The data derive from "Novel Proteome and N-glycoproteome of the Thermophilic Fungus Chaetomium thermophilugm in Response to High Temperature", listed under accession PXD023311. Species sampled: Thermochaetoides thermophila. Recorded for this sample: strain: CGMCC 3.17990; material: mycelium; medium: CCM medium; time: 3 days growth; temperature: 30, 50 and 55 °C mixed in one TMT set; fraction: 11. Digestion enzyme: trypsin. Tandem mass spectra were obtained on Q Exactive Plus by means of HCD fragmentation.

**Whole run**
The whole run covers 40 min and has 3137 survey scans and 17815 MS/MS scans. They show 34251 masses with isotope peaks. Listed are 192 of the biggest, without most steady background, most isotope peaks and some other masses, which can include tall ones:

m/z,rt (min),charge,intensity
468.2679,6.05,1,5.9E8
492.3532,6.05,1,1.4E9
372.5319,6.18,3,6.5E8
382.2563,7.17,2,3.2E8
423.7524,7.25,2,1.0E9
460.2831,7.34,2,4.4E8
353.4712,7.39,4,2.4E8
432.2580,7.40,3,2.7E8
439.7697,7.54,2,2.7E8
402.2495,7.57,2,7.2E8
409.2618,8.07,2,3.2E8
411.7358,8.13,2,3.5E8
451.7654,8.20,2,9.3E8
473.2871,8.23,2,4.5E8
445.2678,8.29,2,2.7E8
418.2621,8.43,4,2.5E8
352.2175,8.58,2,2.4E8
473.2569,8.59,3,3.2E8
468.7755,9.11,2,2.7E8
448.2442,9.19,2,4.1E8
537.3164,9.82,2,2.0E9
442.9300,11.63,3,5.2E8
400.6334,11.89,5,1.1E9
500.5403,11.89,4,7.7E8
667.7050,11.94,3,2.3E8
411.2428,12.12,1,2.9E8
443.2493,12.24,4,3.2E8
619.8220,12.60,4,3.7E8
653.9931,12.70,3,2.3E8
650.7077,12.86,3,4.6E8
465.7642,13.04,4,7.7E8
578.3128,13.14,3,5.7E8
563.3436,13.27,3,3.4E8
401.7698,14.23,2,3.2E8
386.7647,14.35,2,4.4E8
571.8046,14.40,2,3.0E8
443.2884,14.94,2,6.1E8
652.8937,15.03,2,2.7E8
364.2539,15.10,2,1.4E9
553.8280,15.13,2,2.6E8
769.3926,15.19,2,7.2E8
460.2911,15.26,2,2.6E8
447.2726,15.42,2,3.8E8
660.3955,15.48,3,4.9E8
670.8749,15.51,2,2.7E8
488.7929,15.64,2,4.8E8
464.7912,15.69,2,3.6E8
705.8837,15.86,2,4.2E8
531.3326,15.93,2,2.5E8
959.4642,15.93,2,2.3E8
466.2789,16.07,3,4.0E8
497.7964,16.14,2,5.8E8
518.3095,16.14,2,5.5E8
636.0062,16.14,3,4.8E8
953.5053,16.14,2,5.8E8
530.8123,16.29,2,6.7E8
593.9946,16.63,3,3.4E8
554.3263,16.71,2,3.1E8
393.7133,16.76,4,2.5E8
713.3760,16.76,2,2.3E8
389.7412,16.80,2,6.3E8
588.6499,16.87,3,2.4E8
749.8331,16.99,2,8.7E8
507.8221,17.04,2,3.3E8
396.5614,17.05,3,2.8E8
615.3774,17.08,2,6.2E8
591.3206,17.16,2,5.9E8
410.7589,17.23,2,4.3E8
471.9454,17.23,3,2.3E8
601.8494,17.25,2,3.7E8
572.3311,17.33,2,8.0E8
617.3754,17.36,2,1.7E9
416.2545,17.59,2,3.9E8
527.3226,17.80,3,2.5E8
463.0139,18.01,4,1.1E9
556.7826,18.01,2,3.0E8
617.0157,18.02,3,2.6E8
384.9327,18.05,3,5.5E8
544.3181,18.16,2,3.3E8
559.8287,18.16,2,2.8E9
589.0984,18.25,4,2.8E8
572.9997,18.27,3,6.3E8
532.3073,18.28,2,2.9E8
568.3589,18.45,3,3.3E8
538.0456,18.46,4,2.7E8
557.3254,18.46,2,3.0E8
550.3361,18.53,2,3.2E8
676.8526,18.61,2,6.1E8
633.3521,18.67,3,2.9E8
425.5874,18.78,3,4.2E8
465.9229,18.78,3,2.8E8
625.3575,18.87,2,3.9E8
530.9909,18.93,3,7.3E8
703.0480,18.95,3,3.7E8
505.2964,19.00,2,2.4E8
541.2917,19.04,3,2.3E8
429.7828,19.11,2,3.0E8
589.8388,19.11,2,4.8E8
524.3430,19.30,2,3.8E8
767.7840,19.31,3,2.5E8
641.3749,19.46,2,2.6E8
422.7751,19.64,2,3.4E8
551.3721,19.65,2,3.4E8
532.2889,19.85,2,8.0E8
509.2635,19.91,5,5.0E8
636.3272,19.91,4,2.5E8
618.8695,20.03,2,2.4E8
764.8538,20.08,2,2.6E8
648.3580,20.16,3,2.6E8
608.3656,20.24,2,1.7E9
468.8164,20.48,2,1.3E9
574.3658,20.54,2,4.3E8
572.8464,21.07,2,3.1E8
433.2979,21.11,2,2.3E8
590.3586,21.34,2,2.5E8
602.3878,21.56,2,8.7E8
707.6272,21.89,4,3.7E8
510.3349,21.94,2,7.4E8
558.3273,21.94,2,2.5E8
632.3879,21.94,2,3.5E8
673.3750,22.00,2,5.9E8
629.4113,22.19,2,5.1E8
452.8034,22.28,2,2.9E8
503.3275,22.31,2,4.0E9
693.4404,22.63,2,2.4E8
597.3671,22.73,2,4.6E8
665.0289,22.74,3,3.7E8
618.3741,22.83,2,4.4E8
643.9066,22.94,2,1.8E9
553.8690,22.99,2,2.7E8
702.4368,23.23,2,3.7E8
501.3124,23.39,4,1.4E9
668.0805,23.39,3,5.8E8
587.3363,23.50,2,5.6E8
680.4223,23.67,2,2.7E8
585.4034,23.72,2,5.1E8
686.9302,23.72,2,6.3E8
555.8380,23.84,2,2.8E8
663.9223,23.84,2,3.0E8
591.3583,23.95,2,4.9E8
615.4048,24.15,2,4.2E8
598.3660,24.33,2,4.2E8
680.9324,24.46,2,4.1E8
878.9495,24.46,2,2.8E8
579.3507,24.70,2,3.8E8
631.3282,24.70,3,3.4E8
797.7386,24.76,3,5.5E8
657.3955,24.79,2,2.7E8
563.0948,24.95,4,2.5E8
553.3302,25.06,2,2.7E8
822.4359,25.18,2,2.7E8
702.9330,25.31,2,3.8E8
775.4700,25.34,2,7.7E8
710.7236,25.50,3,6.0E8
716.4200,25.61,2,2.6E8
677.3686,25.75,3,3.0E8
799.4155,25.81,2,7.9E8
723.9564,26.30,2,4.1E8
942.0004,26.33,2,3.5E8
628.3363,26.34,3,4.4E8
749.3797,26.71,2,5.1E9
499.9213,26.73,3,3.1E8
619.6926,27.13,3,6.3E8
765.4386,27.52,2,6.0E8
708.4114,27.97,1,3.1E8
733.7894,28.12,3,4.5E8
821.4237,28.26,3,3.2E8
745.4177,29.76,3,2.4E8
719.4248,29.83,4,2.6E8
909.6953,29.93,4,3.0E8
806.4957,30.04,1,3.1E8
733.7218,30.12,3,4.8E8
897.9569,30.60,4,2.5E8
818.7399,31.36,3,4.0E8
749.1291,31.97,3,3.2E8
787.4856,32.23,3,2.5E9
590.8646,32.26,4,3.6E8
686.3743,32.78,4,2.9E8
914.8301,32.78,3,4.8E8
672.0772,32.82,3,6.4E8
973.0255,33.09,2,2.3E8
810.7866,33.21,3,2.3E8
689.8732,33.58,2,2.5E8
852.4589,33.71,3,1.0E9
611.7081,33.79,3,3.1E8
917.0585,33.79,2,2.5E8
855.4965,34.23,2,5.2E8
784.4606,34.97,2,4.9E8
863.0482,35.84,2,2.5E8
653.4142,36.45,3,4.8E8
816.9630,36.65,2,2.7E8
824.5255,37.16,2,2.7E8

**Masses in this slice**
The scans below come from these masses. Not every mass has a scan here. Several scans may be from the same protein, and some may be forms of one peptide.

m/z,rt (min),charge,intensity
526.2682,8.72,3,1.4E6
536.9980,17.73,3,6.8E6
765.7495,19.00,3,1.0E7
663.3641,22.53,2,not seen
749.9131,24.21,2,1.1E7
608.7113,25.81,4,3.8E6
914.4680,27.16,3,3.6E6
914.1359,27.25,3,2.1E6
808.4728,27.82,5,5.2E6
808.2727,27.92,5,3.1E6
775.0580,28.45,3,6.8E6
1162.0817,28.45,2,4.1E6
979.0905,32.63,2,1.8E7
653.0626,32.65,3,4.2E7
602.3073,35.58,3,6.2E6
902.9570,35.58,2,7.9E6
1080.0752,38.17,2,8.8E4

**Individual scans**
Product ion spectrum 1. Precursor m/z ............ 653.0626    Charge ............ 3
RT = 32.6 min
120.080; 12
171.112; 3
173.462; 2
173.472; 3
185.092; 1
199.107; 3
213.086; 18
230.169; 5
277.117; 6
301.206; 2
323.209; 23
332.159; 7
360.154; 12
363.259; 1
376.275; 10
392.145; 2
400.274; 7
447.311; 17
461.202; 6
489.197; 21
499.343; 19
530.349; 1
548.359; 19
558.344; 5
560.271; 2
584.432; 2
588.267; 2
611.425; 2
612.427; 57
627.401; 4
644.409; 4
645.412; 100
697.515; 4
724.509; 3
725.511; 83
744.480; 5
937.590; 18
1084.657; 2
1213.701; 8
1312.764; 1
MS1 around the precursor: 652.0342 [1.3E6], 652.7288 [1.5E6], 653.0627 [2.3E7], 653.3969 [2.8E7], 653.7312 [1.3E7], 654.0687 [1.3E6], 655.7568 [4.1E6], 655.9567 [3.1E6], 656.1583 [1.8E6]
Suggested sequence: [+229.1629]-AVVIIPDFEVPTAK[+229.1629]
Confidence in the match: firm
Other candidates: nothing close
From: Homoserine kinase (CTHT_0062710, G0SE72, Chaetomium thermophilum)
Fragment matches: imm(F) 120.080, int(PT-CO) 171.112, int(PD-CO) 185.092, int(PT) 199.107, int(PD) 213.086, intact tag 230.169, int(FE) 277.117, b1 301.206, y4²⁺ 323.209, int(PDF) 360.154, y1 376.275, int(DFE) 392.145, b2 400.274, y2 447.311, int(PDFE) 489.197, b3 499.343, y3-H2O 530.349, y3 548.359, a4 584.432, int(PDFEV) 588.267, b4 612.427, y4-H2O 627.401, y4 645.412, a5 697.515, b5 725.511, y5 744.480, b7 937.590, b8 1084.657, b9 1213.701, b10 1312.764

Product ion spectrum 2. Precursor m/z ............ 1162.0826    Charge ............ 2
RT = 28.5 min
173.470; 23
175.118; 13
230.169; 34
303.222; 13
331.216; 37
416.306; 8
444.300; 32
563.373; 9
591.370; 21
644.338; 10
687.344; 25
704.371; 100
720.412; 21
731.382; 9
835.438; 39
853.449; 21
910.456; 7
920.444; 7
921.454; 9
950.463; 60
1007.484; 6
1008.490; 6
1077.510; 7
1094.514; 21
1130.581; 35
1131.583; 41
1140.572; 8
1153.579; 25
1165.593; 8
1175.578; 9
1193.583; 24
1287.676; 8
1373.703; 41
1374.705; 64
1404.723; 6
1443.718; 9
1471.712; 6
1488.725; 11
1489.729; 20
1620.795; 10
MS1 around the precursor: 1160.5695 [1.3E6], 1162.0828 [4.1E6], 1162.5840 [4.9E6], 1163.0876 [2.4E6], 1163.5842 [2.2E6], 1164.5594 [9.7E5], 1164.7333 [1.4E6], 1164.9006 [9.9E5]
Suggested sequence: [+229.1629]-TLFEDN[+0.9840]GSVPISEPPTFSR
Confidence in the match: firm
Other candidates: nothing close
From: Inosine/uridine-preferring nucleoside hydrolase domain-containing protein (CTHT_0060110, G0SEY2, Chaetomium thermophilum)
Fragment matches: y1 175.118, intact tag 230.169, a1 303.222, b1 331.216, a2 416.306, b2 444.300, a3 563.373, b3 591.370, y6 704.371, b4 720.412, b5 835.438, y8 920.444, b6 950.463, b7 1007.484, b7 13C 1008.490, b8 1094.514, y10 1130.581, y10 13C 1131.583, p-NH3²⁺ 1153.579, a9 1165.593, b9-H2O 1175.578, b9 1193.583, y13 1373.703, y13 13C 1374.705, y14-NH3 1471.712, y14 1488.725

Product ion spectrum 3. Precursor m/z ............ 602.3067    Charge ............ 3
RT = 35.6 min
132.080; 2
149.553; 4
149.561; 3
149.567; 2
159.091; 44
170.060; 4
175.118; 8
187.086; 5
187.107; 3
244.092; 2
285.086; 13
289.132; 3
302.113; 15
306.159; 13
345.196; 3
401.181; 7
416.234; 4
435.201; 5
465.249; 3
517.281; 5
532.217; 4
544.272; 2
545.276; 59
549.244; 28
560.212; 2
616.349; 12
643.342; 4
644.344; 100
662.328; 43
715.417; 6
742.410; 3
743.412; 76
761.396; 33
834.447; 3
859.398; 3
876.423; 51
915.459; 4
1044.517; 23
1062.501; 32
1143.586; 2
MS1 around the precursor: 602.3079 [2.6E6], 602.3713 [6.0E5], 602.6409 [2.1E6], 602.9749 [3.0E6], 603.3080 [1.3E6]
Suggested sequence: [+229.1629]-DAEVVWDVLNEMR
Confidence in the match: firm
Other candidates: nothing close
From: Uncharacterized protein (CTHT_0021510, G0S3J8, Chaetomium thermophilum)
Fragment matches: imm(W) 159.091, y1 175.118, int(NE) 244.092, y2-NH3 289.132, int(WD) 302.113, y2 306.159, b1 345.196, int(VWD) 401.181, b2 416.234, y3 435.201, a3 517.281, y4-NH3 532.217, b3 545.276, y4 549.244, a4 616.349, b4 644.344, y5 662.328, a5 715.417, b5 743.412, y6 761.396, y7-NH3 859.398, y7 876.423, b7 1044.517, y8 1062.501, b8 1143.586

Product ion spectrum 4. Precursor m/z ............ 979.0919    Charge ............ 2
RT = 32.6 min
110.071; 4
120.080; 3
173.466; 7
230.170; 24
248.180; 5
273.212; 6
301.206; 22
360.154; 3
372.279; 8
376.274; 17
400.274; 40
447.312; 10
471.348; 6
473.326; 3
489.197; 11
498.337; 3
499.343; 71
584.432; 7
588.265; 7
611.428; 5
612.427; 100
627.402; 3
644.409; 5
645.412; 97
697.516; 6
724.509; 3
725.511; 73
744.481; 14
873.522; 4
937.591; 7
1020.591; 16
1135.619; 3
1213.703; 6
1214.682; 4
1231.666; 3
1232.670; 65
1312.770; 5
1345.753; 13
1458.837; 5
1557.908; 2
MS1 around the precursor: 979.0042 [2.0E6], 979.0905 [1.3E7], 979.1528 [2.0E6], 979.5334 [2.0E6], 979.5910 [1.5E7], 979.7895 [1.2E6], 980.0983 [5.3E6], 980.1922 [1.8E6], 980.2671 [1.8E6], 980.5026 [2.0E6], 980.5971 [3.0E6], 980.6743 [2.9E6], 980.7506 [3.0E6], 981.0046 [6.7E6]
The same neutral mass as scan 1, at another charge and at about the same time. Shared peaks include that scan's b5, b7, b9, b10, y1, y2, y4 and y5.
Suggested sequence: [+229.1629]-AVVIIPDFEVPTAK[+229.1629]
Confidence in the match: firm
Other candidates: nothing close
From: Homoserine kinase (CTHT_0062710, G0SE72, Chaetomium thermophilum)
Fragment matches: imm(F) 120.080, intact tag 230.170, a1 273.212, b1 301.206, int(PDF) 360.154, a2 372.279, y1 376.274, b2 400.274, y2 447.312, a3 471.348, int(PDFE) 489.197, b3 499.343, a4 584.432, int(PDFEV) 588.265, b4 612.427, y4-H2O 627.402, y4 645.412, a5 697.516, b5 725.511, y5 744.481, y6 873.522, b7 937.591, y7 1020.591, y8 1135.619, b9 1213.703, y9 1232.670, b10 1312.770, y10 1345.753, y11 1458.837, y12 1557.908

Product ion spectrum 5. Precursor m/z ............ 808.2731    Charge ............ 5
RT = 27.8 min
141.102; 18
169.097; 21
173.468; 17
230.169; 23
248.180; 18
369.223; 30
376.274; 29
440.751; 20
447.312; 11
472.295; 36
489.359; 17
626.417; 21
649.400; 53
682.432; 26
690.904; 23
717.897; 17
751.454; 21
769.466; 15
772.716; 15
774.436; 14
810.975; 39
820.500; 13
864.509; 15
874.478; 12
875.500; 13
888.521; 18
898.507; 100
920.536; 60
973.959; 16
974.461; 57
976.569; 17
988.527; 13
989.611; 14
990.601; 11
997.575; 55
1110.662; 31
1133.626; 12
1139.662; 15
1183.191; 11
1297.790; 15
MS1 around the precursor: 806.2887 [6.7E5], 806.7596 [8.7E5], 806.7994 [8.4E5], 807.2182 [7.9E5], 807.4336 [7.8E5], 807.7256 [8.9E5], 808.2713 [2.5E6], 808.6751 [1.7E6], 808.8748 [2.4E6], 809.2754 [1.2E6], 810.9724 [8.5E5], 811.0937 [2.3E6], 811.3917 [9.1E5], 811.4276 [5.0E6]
Suggested sequence: [+229.1629]-EIPLSEVLPAPAGGIDTGIK[+229.1629]PPEPPIGIGHHIK[+229.1629]
Confidence in the match: firm
Other candidates: nothing close
From: Homoserine kinase (CTHT_0062710, G0SE72, Chaetomium thermophilum)
Fragment matches: int(PA-CO) 141.102, int(PA) 169.097, intact tag 230.169, y1 376.274, b2 472.295, y2 489.359, y3 626.417, y10²⁺ 649.400, b4 682.432, b5-H2O 751.454, b5 769.466, y13²⁺ 810.975, y5 820.500, y21³⁺ 864.509, b6 898.507, y23³⁺ 920.536, y25³⁺ 976.569, y14²⁺ 989.611, y7 990.601, b7 997.575, b8 1110.662, y10 1297.790

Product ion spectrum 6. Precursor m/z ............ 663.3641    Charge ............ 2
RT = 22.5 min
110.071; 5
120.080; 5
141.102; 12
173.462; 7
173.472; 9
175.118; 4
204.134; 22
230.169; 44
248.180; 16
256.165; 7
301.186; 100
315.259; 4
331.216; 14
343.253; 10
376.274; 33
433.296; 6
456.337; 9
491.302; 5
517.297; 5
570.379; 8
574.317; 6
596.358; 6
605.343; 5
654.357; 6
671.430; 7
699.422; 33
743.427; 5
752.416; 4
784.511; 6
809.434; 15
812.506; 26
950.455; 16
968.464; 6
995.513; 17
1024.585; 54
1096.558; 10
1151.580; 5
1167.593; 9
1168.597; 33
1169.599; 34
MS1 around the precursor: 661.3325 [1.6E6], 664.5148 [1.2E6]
Suggested sequence: [+229.1629]-TWGFNDK[+229.1629]
Confidence in the match: firm
Other candidates: nothing close
From: Mannan endo-1,4-beta-mannosidase A (CTHT_0000550, G0RYT9, Chaetomium thermophilum)
Fragment matches: imm(F) 120.080, intact tag 230.169, b1 331.216, y1 376.274, y2 491.302, b2 517.297, b3 574.317, y3 605.343, p-H2O²⁺ 654.357, y4 752.416, y5 809.434, b6 950.455, y6 995.513

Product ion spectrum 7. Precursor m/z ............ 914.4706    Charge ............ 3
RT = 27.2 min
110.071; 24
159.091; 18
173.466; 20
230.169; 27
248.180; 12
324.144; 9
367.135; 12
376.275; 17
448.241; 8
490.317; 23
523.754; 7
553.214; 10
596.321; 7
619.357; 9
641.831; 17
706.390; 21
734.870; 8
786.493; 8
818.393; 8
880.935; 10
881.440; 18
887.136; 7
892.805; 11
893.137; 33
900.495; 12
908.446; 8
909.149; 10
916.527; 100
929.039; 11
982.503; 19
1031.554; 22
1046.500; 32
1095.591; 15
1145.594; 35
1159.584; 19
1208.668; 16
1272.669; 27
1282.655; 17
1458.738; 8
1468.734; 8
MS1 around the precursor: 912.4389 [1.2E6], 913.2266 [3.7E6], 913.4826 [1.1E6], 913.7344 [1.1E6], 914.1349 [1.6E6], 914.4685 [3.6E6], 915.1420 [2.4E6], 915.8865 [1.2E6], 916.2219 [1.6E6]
Suggested sequence: [+229.1629]-AM[+15.9949]PDGTVEIIWHNDPLSEGGK[+229.1629] via the M+1 peak
Confidence in the match: firm
Other candidates: nothing close
From: Gamma-butyrobetaine hydroxylase-like protein (CTHT_0019990, G0S378, Chaetomium thermophilum)
Fragment matches: imm(H) 110.071, imm(W) 159.091, intact tag 230.169, int(WH) 324.144, int(HND) 367.135, y1 376.275, b2 448.241, y3 490.317, int(WHND) 553.214, b4-CH4SO 596.321, y4 619.357, y10²⁺ 641.831, y5 706.390, y11²⁺ 734.870, b6 818.393, p-CH4SO³⁺ 892.805, p-CH4SO³⁺ 13C 893.137, y7 916.527, b8-CH4SO 982.503, y8 1031.554, b8 1046.500, b9-CH4SO 1095.591, y9 1145.594, b9 1159.584, b10-CH4SO 1208.668, b10 1272.669, y10 1282.655, b11 1458.738, y11 1468.734

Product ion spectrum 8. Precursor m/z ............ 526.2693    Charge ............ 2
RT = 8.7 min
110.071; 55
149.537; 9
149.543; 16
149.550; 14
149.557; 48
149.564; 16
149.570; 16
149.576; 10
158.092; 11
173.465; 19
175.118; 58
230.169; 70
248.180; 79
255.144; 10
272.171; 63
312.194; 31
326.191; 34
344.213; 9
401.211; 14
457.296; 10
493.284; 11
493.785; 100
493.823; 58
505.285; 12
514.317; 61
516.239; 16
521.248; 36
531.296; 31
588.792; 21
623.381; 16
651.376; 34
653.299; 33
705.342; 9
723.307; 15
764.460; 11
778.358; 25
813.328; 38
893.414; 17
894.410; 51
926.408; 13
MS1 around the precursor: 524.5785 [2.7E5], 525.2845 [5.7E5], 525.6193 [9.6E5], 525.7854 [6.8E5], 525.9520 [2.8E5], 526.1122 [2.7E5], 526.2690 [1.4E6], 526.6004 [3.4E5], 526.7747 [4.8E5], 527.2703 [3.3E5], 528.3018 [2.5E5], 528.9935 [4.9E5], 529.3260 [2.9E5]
Suggested sequence: [+229.1629]-VSDSC[+57.0215]VR
Confidence in the match: fair
Other candidates: nothing close
From: Uncharacterized protein (CTHT_0002480, G0RZC5, Chaetomium thermophilum), if the peptide is right
Fragment matches: y1-NH3 158.092, y1 175.118, intact tag 230.169, y4 521.248, b3 531.296, y6 723.307, b5 778.358

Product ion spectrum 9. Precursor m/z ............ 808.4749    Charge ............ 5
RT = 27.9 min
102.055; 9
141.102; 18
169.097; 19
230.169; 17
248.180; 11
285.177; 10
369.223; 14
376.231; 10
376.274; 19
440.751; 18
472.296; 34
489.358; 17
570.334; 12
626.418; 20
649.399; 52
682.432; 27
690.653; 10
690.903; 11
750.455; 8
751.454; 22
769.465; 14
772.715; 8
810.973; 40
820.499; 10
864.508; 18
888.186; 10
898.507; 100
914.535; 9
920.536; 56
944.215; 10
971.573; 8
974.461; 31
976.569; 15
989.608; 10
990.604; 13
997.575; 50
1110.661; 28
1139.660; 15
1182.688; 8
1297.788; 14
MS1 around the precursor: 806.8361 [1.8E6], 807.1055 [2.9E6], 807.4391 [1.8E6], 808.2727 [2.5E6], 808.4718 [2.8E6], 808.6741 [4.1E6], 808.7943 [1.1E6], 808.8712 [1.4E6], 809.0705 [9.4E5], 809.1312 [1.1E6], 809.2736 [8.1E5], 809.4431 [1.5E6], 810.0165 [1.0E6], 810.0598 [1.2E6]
Suggested sequence: [+229.1629]-EIPLSEVLPAPAGGIDTGIK[+229.1629]PPEPPIGIGHHIK[+229.1629] via the M+1 peak
Confidence in the match: firm
Other candidates: nothing close
From: Homoserine kinase (CTHT_0062710, G0SE72, Chaetomium thermophilum)
Fragment matches: imm(E) 102.055, int(PA-CO) 141.102, int(PA) 169.097, intact tag 230.169, y1 376.274, b2 472.296, y2 489.358, y3 626.418, y10²⁺ 649.399, b4 682.432, y17³⁺ 750.455, b5-H2O 751.454, b5 769.465, y13²⁺ 810.973, y5 820.499, y21³⁺ 864.508, y22³⁺ 888.186, b6 898.507, y23³⁺ 920.536, y24³⁺ 944.215, y25³⁺ 976.569, y14²⁺ 989.608, y7 990.604, b7 997.575, b8 1110.661, y18²⁺ 1182.688, y10 1297.788

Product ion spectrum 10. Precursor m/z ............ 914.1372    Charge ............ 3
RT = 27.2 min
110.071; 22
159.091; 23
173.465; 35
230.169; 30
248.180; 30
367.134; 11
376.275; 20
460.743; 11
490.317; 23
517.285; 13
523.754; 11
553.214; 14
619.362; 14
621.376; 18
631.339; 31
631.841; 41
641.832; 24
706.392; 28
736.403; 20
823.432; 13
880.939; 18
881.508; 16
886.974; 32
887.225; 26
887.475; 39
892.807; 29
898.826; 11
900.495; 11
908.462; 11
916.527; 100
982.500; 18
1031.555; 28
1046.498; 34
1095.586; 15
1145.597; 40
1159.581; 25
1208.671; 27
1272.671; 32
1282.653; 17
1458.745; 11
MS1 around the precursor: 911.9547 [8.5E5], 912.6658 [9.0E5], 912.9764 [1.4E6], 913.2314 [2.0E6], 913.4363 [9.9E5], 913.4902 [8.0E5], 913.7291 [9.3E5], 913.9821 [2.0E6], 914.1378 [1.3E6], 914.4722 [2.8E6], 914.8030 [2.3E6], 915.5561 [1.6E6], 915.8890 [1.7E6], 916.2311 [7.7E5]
Suggested sequence: [+229.1629]-AM[+15.9949]PDGTVEIIWHNDPLSEGGK[+229.1629]
Confidence in the match: firm
Other candidates: nothing close
From: Gamma-butyrobetaine hydroxylase-like protein (CTHT_0019990, G0S378, Chaetomium thermophilum)
Fragment matches: imm(H) 110.071, imm(W) 159.091, intact tag 230.169, int(HND) 367.134, y1 376.275, y3 490.317, int(WHND) 553.214, y4 619.362, y10²⁺ 641.832, y5 706.392, p-CH4SO³⁺ 892.807, p-NH3³⁺ 908.462, y7 916.527, b8-CH4SO 982.500, y8 1031.555, b8 1046.498, b9-CH4SO 1095.586, y9 1145.597, b9 1159.581, b10-CH4SO 1208.671, b10 1272.671, y10 1282.653, b11 1458.745

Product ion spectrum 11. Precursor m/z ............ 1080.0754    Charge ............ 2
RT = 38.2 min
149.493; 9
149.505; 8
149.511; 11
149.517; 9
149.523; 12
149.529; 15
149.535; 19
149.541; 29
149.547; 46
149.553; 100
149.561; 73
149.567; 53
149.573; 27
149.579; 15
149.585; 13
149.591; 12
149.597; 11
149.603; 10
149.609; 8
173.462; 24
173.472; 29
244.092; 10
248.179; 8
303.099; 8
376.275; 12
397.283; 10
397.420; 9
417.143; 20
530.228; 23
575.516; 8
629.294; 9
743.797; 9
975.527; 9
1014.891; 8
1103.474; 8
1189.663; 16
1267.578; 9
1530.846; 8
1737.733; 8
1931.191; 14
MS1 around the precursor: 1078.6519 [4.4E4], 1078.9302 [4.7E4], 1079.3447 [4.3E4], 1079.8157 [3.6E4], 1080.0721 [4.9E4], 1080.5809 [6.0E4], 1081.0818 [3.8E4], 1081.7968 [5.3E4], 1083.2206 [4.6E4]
Suggested sequence: [+42.0106]-MENLVDIITLDNLEQK[+229.1629]
Confidence in the match: good
Other candidates: nothing close
From: Putative retrograde regulation protein (CTHT_0054590, G0SBS2, Chaetomium thermophilum)
Fragment matches: b2 303.099, y1 376.275, b3 417.143, b4 530.228, b5 629.294, y6 975.527, y8 1189.663, y11 1530.846

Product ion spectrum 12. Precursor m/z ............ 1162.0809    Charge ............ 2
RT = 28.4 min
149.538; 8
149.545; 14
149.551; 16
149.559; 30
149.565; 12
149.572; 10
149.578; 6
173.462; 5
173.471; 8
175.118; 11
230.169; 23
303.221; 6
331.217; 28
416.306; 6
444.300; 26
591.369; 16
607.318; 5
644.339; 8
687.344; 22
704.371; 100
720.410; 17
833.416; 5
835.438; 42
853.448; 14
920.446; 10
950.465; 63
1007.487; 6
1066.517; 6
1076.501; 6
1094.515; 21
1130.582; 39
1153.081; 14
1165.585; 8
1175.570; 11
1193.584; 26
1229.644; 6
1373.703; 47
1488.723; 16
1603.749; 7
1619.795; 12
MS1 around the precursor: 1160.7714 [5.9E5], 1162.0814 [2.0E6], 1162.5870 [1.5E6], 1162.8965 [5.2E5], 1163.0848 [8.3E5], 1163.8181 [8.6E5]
Same precursor as scan 2 and at about the same time. Recurring here: that scan's b8, b9, y1, y6, y8, y10, y13 and y14.
Suggested sequence: [+229.1629]-TLFEDN[+0.9840]GSVPISEPPTFSR
Confidence in the match: firm
Other candidates: nothing close
From: Inosine/uridine-preferring nucleoside hydrolase domain-containing protein (CTHT_0060110, G0SEY2, Chaetomium thermophilum)
Fragment matches: y1 175.118, intact tag 230.169, a1 303.221, b1 331.217, a2 416.306, b2 444.300, b3 591.369, y5 607.318, y6 704.371, b4 720.410, y7 833.416, b5 835.438, y8 920.446, b6 950.465, b7 1007.487, a8 1066.517, b8-H2O 1076.501, b8 1094.515, y10 1130.582, p-H2O²⁺ 1153.081, a9 1165.585, b9-H2O 1175.570, b9 1193.584, y11 1229.644, y13 1373.703, y14 1488.723, y15 1603.749, b13 1619.795

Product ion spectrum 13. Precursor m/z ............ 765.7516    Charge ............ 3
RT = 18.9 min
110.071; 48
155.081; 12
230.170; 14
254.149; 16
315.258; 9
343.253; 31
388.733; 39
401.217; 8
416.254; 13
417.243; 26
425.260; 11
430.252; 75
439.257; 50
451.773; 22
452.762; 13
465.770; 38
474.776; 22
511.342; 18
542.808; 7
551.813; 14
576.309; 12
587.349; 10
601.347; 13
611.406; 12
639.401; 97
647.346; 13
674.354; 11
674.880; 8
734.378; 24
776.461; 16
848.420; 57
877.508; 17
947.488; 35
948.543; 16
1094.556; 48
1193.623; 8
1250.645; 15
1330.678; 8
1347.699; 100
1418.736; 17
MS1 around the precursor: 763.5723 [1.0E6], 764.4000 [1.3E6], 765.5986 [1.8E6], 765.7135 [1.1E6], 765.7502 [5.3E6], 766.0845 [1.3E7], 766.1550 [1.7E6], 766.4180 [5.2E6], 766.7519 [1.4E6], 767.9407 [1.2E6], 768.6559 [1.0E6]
Suggested sequence: [+229.1629]-IPAQHTAPGVFVNSAGSGLSR
Confidence in the match: firm
Other candidates: nothing close
From: ENTH domain-containing protein (CTHT_0042580, G0SAK2, Chaetomium thermophilum)
Fragment matches: imm(H) 110.071, int(PG) 155.081, intact tag 230.170, int(PGV) 254.149, a1 315.258, b1 343.253, b5²⁺ 388.733, int(PGVF) 401.217, b6-H2O²⁺ 430.252, b6²⁺ 439.257, b7-H2O²⁺ 465.770, b7²⁺ 474.776, b3 511.342, b9-H2O²⁺ 542.808, b9²⁺ 551.813, y6 576.309, b10²⁺ 601.347, a4 611.406, b4 639.401, y7 647.346, y14²⁺ 674.354, b11²⁺ 674.880, y8 734.378, b5 776.461, y9 848.420, b6 877.508, y10 947.488, b7 948.543, y11 1094.556, y12 1193.623, y13 1250.645, y14-NH3 1330.678, y14 1347.699, y15 1418.736

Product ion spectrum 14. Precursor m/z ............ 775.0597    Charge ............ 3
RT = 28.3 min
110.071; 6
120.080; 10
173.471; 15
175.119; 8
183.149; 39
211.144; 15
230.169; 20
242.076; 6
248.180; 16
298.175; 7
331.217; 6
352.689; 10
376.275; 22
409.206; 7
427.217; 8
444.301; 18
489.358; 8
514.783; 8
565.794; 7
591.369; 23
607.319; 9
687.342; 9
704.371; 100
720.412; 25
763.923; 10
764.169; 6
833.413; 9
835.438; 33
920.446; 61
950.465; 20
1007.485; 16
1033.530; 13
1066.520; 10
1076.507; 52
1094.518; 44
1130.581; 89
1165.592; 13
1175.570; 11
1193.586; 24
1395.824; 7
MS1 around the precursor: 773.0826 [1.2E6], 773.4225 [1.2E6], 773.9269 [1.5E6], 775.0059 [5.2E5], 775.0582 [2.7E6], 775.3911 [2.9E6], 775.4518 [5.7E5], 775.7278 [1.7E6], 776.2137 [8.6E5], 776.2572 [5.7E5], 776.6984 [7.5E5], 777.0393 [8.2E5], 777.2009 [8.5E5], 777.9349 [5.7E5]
Same neutral mass as scan 2, at another charge and at about the same time. Shared peaks include scan 2's b6, b7, b8, b9, y1, y6, y8 and y10.
Suggested sequence: [+229.1629]-TLFEDN[+0.9840]GSVPISEPPTFSR
Confidence in the match: firm
Other candidates: nothing close
From: Inosine/uridine-preferring nucleoside hydrolase domain-containing protein (CTHT_0060110, G0SEY2, Chaetomium thermophilum)
Fragment matches: imm(F) 120.080, y1 175.119, int(PI-CO) 183.149, int(PI) 211.144, intact tag 230.169, int(PIS) 298.175, b1 331.217, y6²⁺ 352.689, int(PISE) 427.217, b2 444.301, y10²⁺ 565.794, b3 591.369, y5 607.319, y6-NH3 687.342, y6 704.371, b4 720.412, y7 833.413, b5 835.438, y8 920.446, b6 950.465, b7 1007.485, y9 1033.530, a8 1066.520, b8-H2O 1076.507, b8 1094.518, y10 1130.581, a9 1165.592, b9-H2O 1175.570, b9 1193.586

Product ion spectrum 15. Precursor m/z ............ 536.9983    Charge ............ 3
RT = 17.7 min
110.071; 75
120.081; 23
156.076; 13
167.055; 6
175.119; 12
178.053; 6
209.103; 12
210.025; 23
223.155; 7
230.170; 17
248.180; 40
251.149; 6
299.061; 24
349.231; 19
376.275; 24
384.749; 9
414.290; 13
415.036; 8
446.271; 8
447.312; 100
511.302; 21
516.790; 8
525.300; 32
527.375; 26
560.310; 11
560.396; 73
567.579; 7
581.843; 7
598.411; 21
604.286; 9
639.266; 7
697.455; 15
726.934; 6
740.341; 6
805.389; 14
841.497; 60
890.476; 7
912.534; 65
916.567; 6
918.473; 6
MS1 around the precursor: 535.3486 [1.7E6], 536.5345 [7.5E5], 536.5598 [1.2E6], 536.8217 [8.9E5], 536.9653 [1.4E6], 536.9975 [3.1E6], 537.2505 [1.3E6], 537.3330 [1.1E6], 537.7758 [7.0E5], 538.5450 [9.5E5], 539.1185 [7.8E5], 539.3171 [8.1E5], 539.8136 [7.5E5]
Suggested sequence: [+229.1629]-AILAQDAHIAK[+229.1629]
Confidence in the match: firm
Other candidates: nothing close
From: SGF29 C-terminal domain-containing protein (CTHT_0040490, G0S9Z9, Chaetomium thermophilum)
Fragment matches: imm(H) 110.071, int(AH) 209.103, int(HI-CO) 223.155, intact tag 230.170, int(HI) 251.149, y4²⁺ 349.231, y1 376.275, y5²⁺ 384.749, b2 414.290, y2 447.312, b8-NH3²⁺ 516.790, b8²⁺ 525.300, b3 527.375, y3 560.396, b9²⁺ 581.843, b4 598.411, y4 697.455, b6 841.497, b7 912.534

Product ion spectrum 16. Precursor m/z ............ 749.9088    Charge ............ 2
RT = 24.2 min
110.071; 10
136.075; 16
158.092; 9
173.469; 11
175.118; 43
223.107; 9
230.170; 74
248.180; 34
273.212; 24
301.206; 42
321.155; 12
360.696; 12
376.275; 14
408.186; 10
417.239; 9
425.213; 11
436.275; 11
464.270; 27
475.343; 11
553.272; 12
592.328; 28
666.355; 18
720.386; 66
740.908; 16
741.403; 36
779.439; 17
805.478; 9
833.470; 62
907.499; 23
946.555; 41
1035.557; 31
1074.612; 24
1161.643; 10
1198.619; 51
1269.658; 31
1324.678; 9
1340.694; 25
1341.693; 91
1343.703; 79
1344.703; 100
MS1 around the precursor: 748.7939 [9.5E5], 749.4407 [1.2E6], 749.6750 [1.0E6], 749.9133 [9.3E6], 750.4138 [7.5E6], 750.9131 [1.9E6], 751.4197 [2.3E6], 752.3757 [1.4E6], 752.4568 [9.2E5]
Suggested sequence: [+229.1629]-AYQQLLQSYR
Confidence in the match: good
Other candidates: nothing close
From: 26S proteasome regulatory subunit-like protein (CTHT_0044010, G0S8Z7, Chaetomium thermophilum)
Fragment matches: imm(Y) 136.075, y1-NH3 158.092, y1 175.118, intact tag 230.170, a1 273.212, b1 301.206, y2-NH3 321.155, y3-NH3 408.186, y3 425.213, a2 436.275, b2 464.270, y4 553.272, b3 592.328, y5 666.355, b4 720.386, p-H2O²⁺ 740.908, p-NH3²⁺ 741.403, y6 779.439, a5 805.478, b5 833.470, y7 907.499, b6 946.555, y8 1035.557, b7 1074.612, b8 1161.643, y9 1198.619

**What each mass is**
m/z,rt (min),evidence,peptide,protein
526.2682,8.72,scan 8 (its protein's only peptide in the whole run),[+229.1629]-VSDSC[+57.0215]VR (uncertain),"Uncharacterized protein (G0RZC5), if the peptide is right (rests on one peptide)"
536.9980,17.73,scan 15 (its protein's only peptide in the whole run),[+229.1629]-AILAQDAHIAK[+229.1629],SGF29 C-terminal domain-containing protein (G0S9Z9) (rests on one peptide)
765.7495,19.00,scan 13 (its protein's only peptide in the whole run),[+229.1629]-IPAQHTAPGVFVNSAGSGLSR,ENTH domain-containing protein (G0SAK2) (rests on one peptide)
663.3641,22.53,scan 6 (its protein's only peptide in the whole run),[+229.1629]-TWGFNDK[+229.1629],"Mannan endo-1,4-beta-mannosidase A (G0RYT9) (rests on one peptide)"
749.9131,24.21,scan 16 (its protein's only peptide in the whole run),[+229.1629]-AYQQLLQSYR,26S proteasome regulatory subunit-like protein (G0S8Z7) (rests on one peptide)
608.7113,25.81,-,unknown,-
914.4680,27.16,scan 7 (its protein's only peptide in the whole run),[+229.1629]-AM[+15.9949]PDGTVEIIWHNDPLSEGGK[+229.1629] via the M+1 peak,Gamma-butyrobetaine hydroxylase-like protein (G0S378) (rests on one peptide)
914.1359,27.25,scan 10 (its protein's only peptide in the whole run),[+229.1629]-AM[+15.9949]PDGTVEIIWHNDPLSEGGK[+229.1629],Gamma-butyrobetaine hydroxylase-like protein (G0S378) (rests on one peptide)
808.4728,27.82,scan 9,[+229.1629]-EIPLSEVLPAPAGGIDTGIK[+229.1629]PPEPPIGIGHHIK[+229.1629] via the M+1 peak,Homoserine kinase (G0SE72)
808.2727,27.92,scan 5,[+229.1629]-EIPLSEVLPAPAGGIDTGIK[+229.1629]PPEPPIGIGHHIK[+229.1629],Homoserine kinase (G0SE72)
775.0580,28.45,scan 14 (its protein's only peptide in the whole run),[+229.1629]-TLFEDN[+0.9840]GSVPISEPPTFSR,Inosine/uridine-preferring nucleoside hydrolase domain-containing protein (G0SEY2) (rests on one peptide)
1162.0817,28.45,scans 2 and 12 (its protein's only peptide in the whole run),[+229.1629]-TLFEDN[+0.9840]GSVPISEPPTFSR,Inosine/uridine-preferring nucleoside hydrolase domain-containing protein (G0SEY2) (rests on one peptide)
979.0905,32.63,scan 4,[+229.1629]-AVVIIPDFEVPTAK[+229.1629],Homoserine kinase (G0SE72)
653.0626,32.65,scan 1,[+229.1629]-AVVIIPDFEVPTAK[+229.1629],Homoserine kinase (G0SE72)
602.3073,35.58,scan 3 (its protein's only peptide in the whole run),[+229.1629]-DAEVVWDVLNEMR,Uncharacterized protein (G0S3J8) (rests on one peptide)
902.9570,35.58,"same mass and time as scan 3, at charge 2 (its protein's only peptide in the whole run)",[+229.1629]-DAEVVWDVLNEMR,Uncharacterized protein (G0S3J8) (rests on one peptide)
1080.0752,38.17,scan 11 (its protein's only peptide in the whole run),[+42.0106]-MENLVDIITLDNLEQK[+229.1629],Putative retrograde regulation protein (G0SBS2) (rests on one peptide)

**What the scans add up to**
- Scans 1, 4, 5 and 9: 2 peptides of Homoserine kinase (CTHT_0062710, G0SE72, Chaetomium thermophilum). These scans cover residues 175-207 and 216-229 of its 357 residues.